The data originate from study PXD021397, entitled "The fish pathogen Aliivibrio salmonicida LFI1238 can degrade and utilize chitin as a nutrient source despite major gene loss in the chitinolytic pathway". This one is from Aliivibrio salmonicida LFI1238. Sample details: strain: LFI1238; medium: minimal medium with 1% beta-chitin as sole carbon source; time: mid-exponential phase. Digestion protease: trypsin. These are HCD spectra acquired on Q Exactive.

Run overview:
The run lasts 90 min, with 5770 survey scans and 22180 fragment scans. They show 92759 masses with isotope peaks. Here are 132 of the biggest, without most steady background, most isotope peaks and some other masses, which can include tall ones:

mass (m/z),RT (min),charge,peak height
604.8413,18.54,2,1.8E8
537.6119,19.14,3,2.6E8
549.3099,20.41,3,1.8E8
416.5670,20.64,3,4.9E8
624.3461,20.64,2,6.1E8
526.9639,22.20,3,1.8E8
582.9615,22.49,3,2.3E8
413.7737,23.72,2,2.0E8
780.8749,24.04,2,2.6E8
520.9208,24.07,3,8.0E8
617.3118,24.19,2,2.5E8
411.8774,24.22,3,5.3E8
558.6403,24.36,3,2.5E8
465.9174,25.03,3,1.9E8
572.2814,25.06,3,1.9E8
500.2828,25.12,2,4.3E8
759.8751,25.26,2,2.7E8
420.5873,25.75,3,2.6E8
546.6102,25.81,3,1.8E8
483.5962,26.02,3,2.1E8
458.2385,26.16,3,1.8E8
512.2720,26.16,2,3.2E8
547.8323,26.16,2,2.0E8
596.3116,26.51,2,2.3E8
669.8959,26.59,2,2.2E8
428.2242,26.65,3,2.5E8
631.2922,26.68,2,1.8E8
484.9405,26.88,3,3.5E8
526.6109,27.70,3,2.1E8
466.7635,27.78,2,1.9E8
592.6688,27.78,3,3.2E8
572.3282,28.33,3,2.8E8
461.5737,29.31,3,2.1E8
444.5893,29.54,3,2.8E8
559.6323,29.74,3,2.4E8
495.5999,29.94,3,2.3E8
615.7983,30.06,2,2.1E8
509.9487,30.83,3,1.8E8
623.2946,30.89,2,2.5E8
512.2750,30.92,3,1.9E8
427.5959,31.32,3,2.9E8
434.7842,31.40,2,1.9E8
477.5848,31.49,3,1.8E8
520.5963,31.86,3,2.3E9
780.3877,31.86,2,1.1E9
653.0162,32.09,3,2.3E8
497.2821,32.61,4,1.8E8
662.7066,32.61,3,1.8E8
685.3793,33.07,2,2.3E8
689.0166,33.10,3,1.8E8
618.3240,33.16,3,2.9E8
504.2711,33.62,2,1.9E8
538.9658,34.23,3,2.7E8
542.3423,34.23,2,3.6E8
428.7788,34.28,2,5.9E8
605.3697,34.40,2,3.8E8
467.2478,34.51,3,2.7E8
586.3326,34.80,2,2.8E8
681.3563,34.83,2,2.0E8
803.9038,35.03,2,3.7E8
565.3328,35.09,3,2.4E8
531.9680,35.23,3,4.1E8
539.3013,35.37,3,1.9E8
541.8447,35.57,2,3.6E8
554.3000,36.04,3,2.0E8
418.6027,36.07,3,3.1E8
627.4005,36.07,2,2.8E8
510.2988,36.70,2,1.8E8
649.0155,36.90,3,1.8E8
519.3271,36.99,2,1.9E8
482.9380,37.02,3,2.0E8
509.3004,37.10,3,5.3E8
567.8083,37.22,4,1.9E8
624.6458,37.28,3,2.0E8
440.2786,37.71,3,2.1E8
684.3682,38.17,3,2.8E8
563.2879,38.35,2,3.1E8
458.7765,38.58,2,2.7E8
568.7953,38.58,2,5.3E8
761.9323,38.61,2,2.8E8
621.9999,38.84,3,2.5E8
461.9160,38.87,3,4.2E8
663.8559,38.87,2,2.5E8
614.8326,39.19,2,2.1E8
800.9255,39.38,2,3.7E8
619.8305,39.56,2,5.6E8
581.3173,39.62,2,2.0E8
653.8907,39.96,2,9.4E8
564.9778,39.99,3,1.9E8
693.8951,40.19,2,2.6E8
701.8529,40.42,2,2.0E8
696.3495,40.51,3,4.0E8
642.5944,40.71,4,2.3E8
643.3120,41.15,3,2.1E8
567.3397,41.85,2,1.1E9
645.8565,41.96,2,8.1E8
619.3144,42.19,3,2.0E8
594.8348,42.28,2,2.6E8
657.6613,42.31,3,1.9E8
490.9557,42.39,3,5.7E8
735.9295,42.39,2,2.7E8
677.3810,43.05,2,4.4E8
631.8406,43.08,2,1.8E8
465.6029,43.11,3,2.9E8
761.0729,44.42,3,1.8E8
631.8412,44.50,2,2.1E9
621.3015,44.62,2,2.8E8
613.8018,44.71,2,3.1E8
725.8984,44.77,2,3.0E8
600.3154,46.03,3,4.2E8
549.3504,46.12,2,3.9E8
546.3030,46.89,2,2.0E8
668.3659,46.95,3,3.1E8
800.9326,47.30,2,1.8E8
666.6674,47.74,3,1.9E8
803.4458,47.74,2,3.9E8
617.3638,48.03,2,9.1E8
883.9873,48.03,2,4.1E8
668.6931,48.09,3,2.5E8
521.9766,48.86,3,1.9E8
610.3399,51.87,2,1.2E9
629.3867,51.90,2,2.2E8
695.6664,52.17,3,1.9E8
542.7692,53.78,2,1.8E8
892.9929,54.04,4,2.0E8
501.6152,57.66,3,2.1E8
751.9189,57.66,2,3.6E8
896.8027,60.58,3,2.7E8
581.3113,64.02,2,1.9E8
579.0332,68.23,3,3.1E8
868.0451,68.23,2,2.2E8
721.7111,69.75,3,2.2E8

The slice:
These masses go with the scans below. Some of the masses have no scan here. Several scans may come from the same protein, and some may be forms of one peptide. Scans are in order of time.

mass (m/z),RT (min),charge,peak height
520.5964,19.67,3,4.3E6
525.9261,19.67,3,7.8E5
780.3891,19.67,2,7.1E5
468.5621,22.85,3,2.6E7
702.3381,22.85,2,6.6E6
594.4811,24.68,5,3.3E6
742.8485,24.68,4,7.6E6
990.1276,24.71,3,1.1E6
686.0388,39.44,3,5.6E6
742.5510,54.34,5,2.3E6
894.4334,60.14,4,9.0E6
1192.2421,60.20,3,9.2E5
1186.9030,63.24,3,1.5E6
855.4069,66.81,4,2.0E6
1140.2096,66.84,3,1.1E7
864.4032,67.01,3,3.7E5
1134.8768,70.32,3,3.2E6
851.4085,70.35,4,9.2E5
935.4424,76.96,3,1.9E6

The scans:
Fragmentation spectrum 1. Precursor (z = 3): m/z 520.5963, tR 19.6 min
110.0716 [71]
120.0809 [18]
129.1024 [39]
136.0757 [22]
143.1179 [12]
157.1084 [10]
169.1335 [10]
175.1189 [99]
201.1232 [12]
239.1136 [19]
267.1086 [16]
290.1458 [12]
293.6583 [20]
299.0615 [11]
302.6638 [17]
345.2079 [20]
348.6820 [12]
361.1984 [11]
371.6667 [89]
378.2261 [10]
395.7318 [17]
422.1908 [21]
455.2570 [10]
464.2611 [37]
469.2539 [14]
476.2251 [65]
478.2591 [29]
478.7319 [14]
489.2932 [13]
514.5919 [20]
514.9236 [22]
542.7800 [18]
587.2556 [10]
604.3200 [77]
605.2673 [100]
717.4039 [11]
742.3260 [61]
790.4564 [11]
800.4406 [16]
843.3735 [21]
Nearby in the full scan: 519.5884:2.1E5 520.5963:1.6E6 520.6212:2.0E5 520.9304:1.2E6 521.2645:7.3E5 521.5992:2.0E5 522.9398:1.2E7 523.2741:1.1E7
Annotated peaks: immonium H = 110.0716; immonium F = 120.0809; y1-18 = 157.1084; y1 = 175.1189; internal TH = 239.1136; internal HE = 267.1086; y2 = 290.1458; b5-18^2 = 293.6583; b5^2 = 302.6638; b3 = 361.1984; y5^2 = 371.6667; y6^2 = 422.1908; b8-18^2 = 469.2539; y3 = 476.2251; b8^2 = 478.2591; y7^2 = 478.7319; b4 = 489.2932; p-18^3 = 514.5919; p-17^3 = 514.9236; b9^2 = 542.7800; y4-18 = 587.2556; b5 = 604.3200; y4 = 605.2673; b6 = 717.4039; y5 = 742.3260; b7-18 = 800.4406; y6 = 843.3735
Hits: {"RGFKDLTHEWDR": 0.99}

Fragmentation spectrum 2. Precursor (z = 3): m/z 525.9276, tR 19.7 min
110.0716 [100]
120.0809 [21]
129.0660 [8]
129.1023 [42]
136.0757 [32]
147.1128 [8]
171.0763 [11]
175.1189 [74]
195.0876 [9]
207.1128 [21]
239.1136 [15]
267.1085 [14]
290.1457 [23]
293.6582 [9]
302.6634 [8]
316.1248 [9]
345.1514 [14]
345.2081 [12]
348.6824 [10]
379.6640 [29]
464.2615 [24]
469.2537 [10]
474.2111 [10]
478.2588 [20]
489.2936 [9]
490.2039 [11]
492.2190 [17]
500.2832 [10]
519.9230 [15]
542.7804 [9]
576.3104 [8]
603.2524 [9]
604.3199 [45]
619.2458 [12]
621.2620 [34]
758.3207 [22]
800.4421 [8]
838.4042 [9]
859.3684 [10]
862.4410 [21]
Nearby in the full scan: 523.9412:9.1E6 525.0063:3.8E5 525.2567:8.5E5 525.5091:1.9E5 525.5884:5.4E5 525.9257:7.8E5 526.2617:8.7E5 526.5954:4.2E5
Against scan 1, this peptide measures about 15.99 Da heavier. Shared peaks include scan 1's b4, b5, b5^2, b8^2, b9^2, y1 and y2. Moved by the same mass, divided by the ion's charge: that scan's y3 to 492.2190, y4 to 621.2620, y5 to 758.3207, y5^2 to 379.6640, y6 to 859.3684.
Annotated peaks: immonium H = 110.0716; immonium F = 120.0809; y1 = 175.1189; internal TH = 239.1136; internal HE = 267.1085; y2 = 290.1457; b5-18^2 = 293.6582; b5^2 = 302.6634; y5^2 = 379.6640; b8-18^2 = 469.2537; y3-18 = 474.2111; b8^2 = 478.2588; b4 = 489.2936; y3 = 492.2190; p-18^3 = 519.9230; b9^2 = 542.7804; y4-18 = 603.2524; b5 = 604.3199; y4 = 621.2620; y5 = 758.3207; b7-18 = 800.4421; y6 = 859.3684
Hits: {"RGFKDLTHEW(ox)DR": 0.90}

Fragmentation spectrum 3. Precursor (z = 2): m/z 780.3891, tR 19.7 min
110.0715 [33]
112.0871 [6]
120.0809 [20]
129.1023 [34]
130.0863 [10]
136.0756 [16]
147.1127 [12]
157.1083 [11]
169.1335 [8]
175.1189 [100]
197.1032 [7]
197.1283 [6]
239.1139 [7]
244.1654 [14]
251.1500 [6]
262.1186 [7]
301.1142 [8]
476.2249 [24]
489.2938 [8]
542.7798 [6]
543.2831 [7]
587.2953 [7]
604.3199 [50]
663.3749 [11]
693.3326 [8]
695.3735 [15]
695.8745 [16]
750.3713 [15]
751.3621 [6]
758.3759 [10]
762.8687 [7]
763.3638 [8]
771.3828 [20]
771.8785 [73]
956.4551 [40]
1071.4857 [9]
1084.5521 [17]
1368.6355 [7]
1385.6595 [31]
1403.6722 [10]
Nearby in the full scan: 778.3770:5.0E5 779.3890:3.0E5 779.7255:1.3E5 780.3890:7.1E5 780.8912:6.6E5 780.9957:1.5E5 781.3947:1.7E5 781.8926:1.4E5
The same neutral mass as scan 1, at another charge and at about the same time. The peaks in common include scan 1's b4, b5, b9^2, y1 and y3.
Annotated peaks: immonium H = 110.0715; immonium R-17 = 112.0871; immonium F = 120.0809; y1-18 = 157.1083; y1 = 175.1189; b2-17 = 197.1032; internal TH = 239.1139; y3 = 476.2249; b4 = 489.2938; b9^2 = 542.7798; b9^2 isotope = 543.2831; b5-17 = 587.2953; b5 = 604.3199; b11^2 = 693.3326; p-18^2 = 771.3828; p-17^2 = 771.8785; y7 = 956.4551; y8 = 1071.4857; b9 = 1084.5521; b11-17 = 1368.6355; b11 = 1385.6595; y11 = 1403.6722
Hits: {"RGFKDLTHEWDR": 0.90}

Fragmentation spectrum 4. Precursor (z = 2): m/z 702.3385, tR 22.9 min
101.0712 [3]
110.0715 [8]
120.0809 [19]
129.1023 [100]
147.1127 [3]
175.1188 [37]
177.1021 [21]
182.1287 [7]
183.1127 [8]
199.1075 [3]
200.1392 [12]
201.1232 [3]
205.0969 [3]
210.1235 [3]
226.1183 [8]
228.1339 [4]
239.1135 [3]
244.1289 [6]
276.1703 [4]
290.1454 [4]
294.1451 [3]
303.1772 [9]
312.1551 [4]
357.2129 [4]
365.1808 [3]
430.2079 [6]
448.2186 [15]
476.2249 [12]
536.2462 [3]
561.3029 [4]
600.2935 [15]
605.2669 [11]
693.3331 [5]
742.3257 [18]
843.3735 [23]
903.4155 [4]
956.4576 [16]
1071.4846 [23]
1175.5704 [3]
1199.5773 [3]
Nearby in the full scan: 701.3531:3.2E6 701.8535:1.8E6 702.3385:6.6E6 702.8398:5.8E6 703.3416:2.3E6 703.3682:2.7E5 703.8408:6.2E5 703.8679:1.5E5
Compared with scan 3, this peptide measures about 156.10 Da lighter. Recurring here: that scan's y1, y3, y7 and y8. Moved by the same mass: that scan's b5 to 448.2186 (b4 here).
Annotated peaks: immonium H = 110.0715; immonium F = 120.0809; y1 = 175.1188; a2 = 177.1021; b2 = 205.0969; internal TH = 239.1135; internal KD = 244.1289; internal FK = 276.1703; y2 = 290.1454; internal KDL = 357.2129; b4-18 = 430.2079; b4 = 448.2186; y3 = 476.2249; y8^2 = 536.2462; b5 = 561.3029; y9^2 = 600.2935; y4 = 605.2669; p-18^2 = 693.3331; y5 = 742.3257; y6 = 843.3735; y7 = 956.4576; y8 = 1071.4846; y9 = 1199.5773
Hits: {"GFKDLTHEWDR": 0.99}

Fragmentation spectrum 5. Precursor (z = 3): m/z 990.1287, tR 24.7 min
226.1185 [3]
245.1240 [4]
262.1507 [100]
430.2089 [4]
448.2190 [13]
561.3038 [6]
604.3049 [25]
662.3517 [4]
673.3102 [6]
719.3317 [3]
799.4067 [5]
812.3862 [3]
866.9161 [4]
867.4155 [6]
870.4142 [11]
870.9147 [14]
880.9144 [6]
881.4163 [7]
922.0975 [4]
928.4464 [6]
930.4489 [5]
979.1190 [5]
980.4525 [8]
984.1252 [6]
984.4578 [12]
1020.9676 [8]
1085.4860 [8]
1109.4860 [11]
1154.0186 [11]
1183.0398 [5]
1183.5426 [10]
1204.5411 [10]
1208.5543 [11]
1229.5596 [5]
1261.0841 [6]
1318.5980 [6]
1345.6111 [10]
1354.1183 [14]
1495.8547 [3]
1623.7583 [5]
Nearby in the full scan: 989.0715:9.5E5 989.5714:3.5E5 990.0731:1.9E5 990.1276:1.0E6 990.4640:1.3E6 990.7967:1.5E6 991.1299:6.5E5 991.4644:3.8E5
Against scan 4, the neutral mass is about 1564.70 Da heavier. The peaks in common include scan 4's b4 and b5. Moved by the same mass, divided by the ion's charge: that scan's y8^2 to 1318.5980 (y21^2 here).
Annotated peaks: y2-17 = 245.1240; y2 = 262.1507; b4-18 = 430.2089; b4 = 448.2190; b5 = 561.3038; y5 = 604.3049; b6 = 662.3517; y11^2 = 673.3102; y6 = 719.3317; b7 = 799.4067; b13^2 = 812.3862; y14^2 = 870.4142; y14^2 isotope = 870.9147; b14^2 = 880.9144; b14^2 isotope = 881.4163; y22^3 = 922.0975; b8 = 928.4464; b15^2 = 930.4489; y8 = 980.4525; p-18^3 = 984.1252; p-17^3 = 984.4578; y16^2 = 1020.9676; y17^2 = 1085.4860; y9 = 1109.4860; y18^2 = 1154.0186; b19^2 = 1183.0398; b19^2 isotope = 1183.5426; y19^2 = 1204.5411; y10 = 1208.5543; b10 = 1229.5596; y20^2 = 1261.0841; y21^2 = 1318.5980; y11 = 1345.6111; b22^2 = 1354.1183; b13 = 1623.7583
Hits: {"GFKDLTHEWDRTHHVENFDQVDSR": 0.99}

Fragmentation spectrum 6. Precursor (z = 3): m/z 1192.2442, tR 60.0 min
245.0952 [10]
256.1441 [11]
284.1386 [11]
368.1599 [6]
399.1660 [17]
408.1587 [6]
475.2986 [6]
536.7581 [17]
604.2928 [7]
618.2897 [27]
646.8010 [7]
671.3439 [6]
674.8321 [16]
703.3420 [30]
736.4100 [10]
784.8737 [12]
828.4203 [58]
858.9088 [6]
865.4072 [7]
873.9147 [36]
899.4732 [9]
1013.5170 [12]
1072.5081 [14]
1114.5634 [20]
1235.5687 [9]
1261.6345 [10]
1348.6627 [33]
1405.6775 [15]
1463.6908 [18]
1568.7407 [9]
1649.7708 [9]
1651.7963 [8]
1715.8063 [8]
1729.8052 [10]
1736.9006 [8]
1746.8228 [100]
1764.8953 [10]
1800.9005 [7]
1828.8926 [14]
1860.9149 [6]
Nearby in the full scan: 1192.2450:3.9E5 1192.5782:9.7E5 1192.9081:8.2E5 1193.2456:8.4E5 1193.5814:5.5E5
Annotated peaks: internal PM(ox) = 245.0952; internal PW-28 = 256.1441; internal PW = 284.1386; internal GYF = 368.1599; internal PWD = 399.1660; internal PM(ox)Y = 408.1587; y4 = 475.2986; b9^2 = 536.7581; b10^2 = 618.2897; b11^2 = 674.8321; b12^2 = 703.3420; y6 = 736.4100; b13^2 = 784.8737; b7 = 828.4203; y14-17^2 = 865.4072; y14^2 = 873.9147; y7 = 899.4732; y8 = 1013.5170; b9 = 1072.5081; y9 = 1114.5634; b10 = 1235.5687; y10 = 1261.6345; b11 = 1348.6627; b12 = 1405.6775; y12 = 1463.6908; b13 = 1568.7407; y13 = 1649.7708; b14 = 1715.8063; y14-17 = 1729.8052; y14 = 1746.8228; b15-64 = 1764.8953; a15 = 1800.9005; b15 = 1828.8926
Hits: {"SQLDRIDPM(ox)YLGYFIPWDSFTNYNFATKR": 0.99}

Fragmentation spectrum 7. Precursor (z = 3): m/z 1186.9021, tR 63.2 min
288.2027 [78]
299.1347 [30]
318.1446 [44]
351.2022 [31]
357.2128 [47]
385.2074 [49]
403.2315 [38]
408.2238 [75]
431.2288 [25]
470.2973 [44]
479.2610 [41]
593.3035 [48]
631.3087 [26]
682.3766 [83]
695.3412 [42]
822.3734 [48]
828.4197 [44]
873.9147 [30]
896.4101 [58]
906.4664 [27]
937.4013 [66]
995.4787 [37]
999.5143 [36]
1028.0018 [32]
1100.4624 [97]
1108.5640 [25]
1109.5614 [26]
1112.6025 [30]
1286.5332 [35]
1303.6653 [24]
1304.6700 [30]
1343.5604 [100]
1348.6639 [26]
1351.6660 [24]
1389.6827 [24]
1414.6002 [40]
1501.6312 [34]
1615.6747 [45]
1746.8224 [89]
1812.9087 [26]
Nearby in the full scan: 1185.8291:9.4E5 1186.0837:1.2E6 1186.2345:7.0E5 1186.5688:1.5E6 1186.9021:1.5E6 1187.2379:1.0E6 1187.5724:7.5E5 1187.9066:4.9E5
Relative to scan 6, this peptide measures about 16.03 Da lighter. Shared peaks include that scan's b7, y14 and y14^2. Shifted by that mass, divided by the ion's charge: that scan's b12^2 to 695.3412.
Annotated peaks: b12^2 = 695.3412; b7 = 828.4197; y14^2 = 873.9147; y16-17^2 = 995.4787; y11 = 1348.6639; b12 = 1389.6827; y14 = 1746.8224; b15 = 1812.9087
Hits: {"SQLDRIDPMYLGYFIPWDSFTNYNFATKR": 0.60, "something unlisted": 0.40}

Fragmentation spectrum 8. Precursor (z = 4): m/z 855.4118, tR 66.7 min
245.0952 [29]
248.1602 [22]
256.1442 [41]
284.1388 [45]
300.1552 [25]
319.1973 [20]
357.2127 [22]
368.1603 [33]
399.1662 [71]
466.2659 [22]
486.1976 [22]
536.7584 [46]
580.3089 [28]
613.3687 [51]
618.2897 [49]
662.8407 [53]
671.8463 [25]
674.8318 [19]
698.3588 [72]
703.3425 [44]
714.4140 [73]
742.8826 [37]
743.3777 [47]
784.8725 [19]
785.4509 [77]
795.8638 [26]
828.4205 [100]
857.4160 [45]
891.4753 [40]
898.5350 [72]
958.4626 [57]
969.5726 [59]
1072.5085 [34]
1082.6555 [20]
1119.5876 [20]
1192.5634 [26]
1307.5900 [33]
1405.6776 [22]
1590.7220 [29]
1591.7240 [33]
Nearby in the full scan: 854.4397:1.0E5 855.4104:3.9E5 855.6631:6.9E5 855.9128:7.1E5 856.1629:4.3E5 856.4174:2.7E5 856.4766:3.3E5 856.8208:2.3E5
Against scan 6, this peptide measures about 156.09 Da lighter. The peaks in common include that scan's b7, b9, b9^2, b10^2, b11^2, b12, b12^2 and b13^2. Shifted by that mass: that scan's y4 to 319.1973 (y3 here), y6 to 580.3089 (y5 here), y7 to 743.3777 (y6 here), y8 to 857.4160 (y7 here), y9 to 958.4626 (y8 here).
Annotated peaks: internal PM(ox) = 245.0952; y2 = 248.1602; internal PW-28 = 256.1442; internal PW = 284.1388; y3 = 319.1973; internal GYF = 368.1603; internal PWD = 399.1662; y4 = 466.2659; internal PWDS = 486.1976; b9^2 = 536.7584; y5 = 580.3089; b10^2 = 618.2897; b11^2 = 674.8318; b12^2 = 703.3425; y6 = 743.3777; b13^2 = 784.8725; y13^2 = 795.8638; b7 = 828.4205; y7 = 857.4160; y8 = 958.4626; b9 = 1072.5085; y10 = 1192.5634; y11 = 1307.5900; b12 = 1405.6776; y13 = 1590.7220; y13 isotope = 1591.7240
Hits: {"SQLDRIDPM(ox)YLGYFIPWDSFTNYNFATK": 0.99}

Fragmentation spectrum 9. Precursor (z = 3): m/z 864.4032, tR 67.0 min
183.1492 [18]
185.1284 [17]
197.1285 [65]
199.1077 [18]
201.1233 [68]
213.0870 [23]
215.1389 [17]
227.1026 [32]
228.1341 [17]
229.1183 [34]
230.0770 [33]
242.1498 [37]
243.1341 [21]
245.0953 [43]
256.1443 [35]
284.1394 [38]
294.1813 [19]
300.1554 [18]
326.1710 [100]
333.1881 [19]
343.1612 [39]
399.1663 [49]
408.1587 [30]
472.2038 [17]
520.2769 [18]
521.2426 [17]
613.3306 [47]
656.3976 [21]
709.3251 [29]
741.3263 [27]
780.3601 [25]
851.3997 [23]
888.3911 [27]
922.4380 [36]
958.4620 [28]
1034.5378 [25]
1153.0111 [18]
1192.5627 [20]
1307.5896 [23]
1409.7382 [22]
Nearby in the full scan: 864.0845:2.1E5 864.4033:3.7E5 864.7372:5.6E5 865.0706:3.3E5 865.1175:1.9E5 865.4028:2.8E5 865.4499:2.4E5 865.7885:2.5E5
Relative to scan 8, this peptide measures about 827.43 Da lighter. Shared peaks include scan 8's y8, y10 and y11.
Annotated peaks: b2 = 245.0953; b3 = 408.1587; b4 = 521.2426; b6 = 741.3263; b7 = 888.3911; y8 = 958.4620; b9-64 = 1034.5378; y10 = 1192.5627; y11 = 1307.5896
Hits: {"PM(ox)YLGYFIPWDSFTNYNFATK": 0.90}

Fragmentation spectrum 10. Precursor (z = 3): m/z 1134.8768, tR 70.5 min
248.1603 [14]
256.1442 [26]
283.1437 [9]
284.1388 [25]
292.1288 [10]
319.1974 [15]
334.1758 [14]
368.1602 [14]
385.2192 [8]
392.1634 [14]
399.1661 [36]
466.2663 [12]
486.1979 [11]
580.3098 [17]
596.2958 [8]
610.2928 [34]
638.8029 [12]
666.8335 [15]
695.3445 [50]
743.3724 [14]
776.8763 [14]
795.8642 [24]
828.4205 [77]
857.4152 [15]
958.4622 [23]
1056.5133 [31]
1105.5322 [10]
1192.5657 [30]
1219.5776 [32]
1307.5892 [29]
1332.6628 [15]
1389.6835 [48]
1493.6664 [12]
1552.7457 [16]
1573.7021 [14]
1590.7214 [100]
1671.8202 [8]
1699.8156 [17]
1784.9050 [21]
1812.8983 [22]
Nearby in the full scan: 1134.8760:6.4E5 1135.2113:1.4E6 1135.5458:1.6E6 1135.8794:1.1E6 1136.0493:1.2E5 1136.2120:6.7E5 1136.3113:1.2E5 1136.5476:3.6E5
Compared with scan 8, this peptide measures about 16.01 Da lighter. Shared peaks include scan 8's y5, y6, y7, y8, y10, y11, y13 and y13^2. Shifted by that mass, divided by the ion's charge: that scan's b9 to 1056.5133, b10^2 to 610.2928, b11^2 to 666.8335, b12 to 1389.6835, b12^2 to 695.3445.
Annotated peaks: y2 = 248.1603; internal PW-28 = 256.1442; internal PW = 284.1388; y3 = 319.1974; internal YLG = 334.1758; internal GYF = 368.1602; internal LDR = 385.2192; internal PMY = 392.1634; internal PWD = 399.1661; y4 = 466.2663; internal PWDS = 486.1979; y5 = 580.3098; b10^2 = 610.2928; b11^2 = 666.8335; b12^2 = 695.3445; y6 = 743.3724; b13^2 = 776.8763; y13^2 = 795.8642; b7 = 828.4205; y7 = 857.4152; y8 = 958.4622; b9 = 1056.5133; y9 = 1105.5322; y10 = 1192.5657; b10 = 1219.5776; y11 = 1307.5892; b11 = 1332.6628; b12 = 1389.6835; y12 = 1493.6664; b13 = 1552.7457; y13-17 = 1573.7021; y13 = 1590.7214; a14 = 1671.8202; b14 = 1699.8156; a15 = 1784.9050; b15 = 1812.8983
Hits: {"SQLDRIDPMYLGYFIPWDSFTNYNFATK": 0.99}

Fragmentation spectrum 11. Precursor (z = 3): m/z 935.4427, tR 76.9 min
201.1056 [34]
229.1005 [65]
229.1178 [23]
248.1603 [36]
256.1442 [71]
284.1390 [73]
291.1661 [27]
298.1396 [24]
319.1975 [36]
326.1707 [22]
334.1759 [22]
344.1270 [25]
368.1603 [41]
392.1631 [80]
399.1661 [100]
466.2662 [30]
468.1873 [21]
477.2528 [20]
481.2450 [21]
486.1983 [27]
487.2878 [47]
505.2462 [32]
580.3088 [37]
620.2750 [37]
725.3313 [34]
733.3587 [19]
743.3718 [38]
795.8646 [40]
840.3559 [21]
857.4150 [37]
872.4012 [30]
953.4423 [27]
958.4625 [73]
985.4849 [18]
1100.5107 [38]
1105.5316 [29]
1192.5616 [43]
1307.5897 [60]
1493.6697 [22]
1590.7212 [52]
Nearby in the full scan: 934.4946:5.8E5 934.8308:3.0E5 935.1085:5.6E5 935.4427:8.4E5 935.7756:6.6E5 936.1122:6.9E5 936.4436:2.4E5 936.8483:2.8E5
Annotated peaks: internal PM-28 = 201.1056; internal PM = 229.1005; b2 = 229.1178; y2 = 248.1603; internal PW-28 = 256.1442; internal PW = 284.1390; y3 = 319.1975; b3 = 326.1707; internal YLG = 334.1759; internal DPM = 344.1270; internal GYF = 368.1603; internal PMY = 392.1631; internal PWD = 399.1661; y4 = 466.2662; internal LGYF = 481.2450; internal PWDS = 486.1983; internal PMYL = 505.2462; y5 = 580.3088; b5 = 620.2750; internal PMYLGY = 725.3313; b6 = 733.3587; y6 = 743.3718; y13^2 = 795.8646; y7 = 857.4150; b8 = 953.4423; y8 = 958.4625; b9 = 1100.5107; y9 = 1105.5316; y10 = 1192.5616; y11 = 1307.5897; y12 = 1493.6697; y13 = 1590.7212
Hits: {"IDPMYLGYFIPWDSFTNYNFATK as its M+1 isotope": 0.99}

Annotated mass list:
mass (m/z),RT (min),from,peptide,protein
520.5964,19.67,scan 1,RGFKDLTHEWDR,Putative outer membrane protein (B6EPC2)
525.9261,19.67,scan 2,RGFKDLTHEW(ox)DR,Putative outer membrane protein (B6EPC2)
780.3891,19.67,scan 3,RGFKDLTHEWDR,Putative outer membrane protein (B6EPC2)
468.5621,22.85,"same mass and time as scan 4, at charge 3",GFKDLTHEWDR,Putative outer membrane protein (B6EPC2)
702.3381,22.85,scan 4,GFKDLTHEWDR,Putative outer membrane protein (B6EPC2)
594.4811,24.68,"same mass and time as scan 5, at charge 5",GFKDLTHEWDRTHHVENFDQVDSR,Putative outer membrane protein (B6EPC2)
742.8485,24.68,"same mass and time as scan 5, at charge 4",GFKDLTHEWDRTHHVENFDQVDSR,Putative outer membrane protein (B6EPC2)
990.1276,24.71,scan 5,GFKDLTHEWDRTHHVENFDQVDSR,Putative outer membrane protein (B6EPC2)
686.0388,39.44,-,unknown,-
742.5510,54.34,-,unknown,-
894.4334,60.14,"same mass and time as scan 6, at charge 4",SQLDRIDPM(ox)YLGYFIPWDSFTNYNFATKR,Putative outer membrane protein (B6EPC2)
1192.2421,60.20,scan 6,SQLDRIDPM(ox)YLGYFIPWDSFTNYNFATKR,Putative outer membrane protein (B6EPC2)
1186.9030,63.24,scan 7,SQLDRIDPMYLGYFIPWDSFTNYNFATKR (uncertain),"Putative outer membrane protein (B6EPC2), if the peptide is right"
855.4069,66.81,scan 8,SQLDRIDPM(ox)YLGYFIPWDSFTNYNFATK,Putative outer membrane protein (B6EPC2)
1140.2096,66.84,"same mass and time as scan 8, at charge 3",SQLDRIDPM(ox)YLGYFIPWDSFTNYNFATK,Putative outer membrane protein (B6EPC2)
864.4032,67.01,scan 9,PM(ox)YLGYFIPWDSFTNYNFATK,Putative outer membrane protein (B6EPC2)
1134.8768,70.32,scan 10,SQLDRIDPMYLGYFIPWDSFTNYNFATK,Putative outer membrane protein (B6EPC2)
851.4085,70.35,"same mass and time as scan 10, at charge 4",SQLDRIDPMYLGYFIPWDSFTNYNFATK,Putative outer membrane protein (B6EPC2)
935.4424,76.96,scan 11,IDPMYLGYFIPWDSFTNYNFATK as its M+1 isotope,Putative outer membrane protein (B6EPC2)

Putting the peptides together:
- Scans 1, 2, 3, 4, 5, 6, 8, 9, 10 and 11: 7 peptides of Putative outer membrane protein (VSAL_I0165, B6EPC2). These scans cover residues 223-275 of its 367 residues. Scan 7 may belong here too.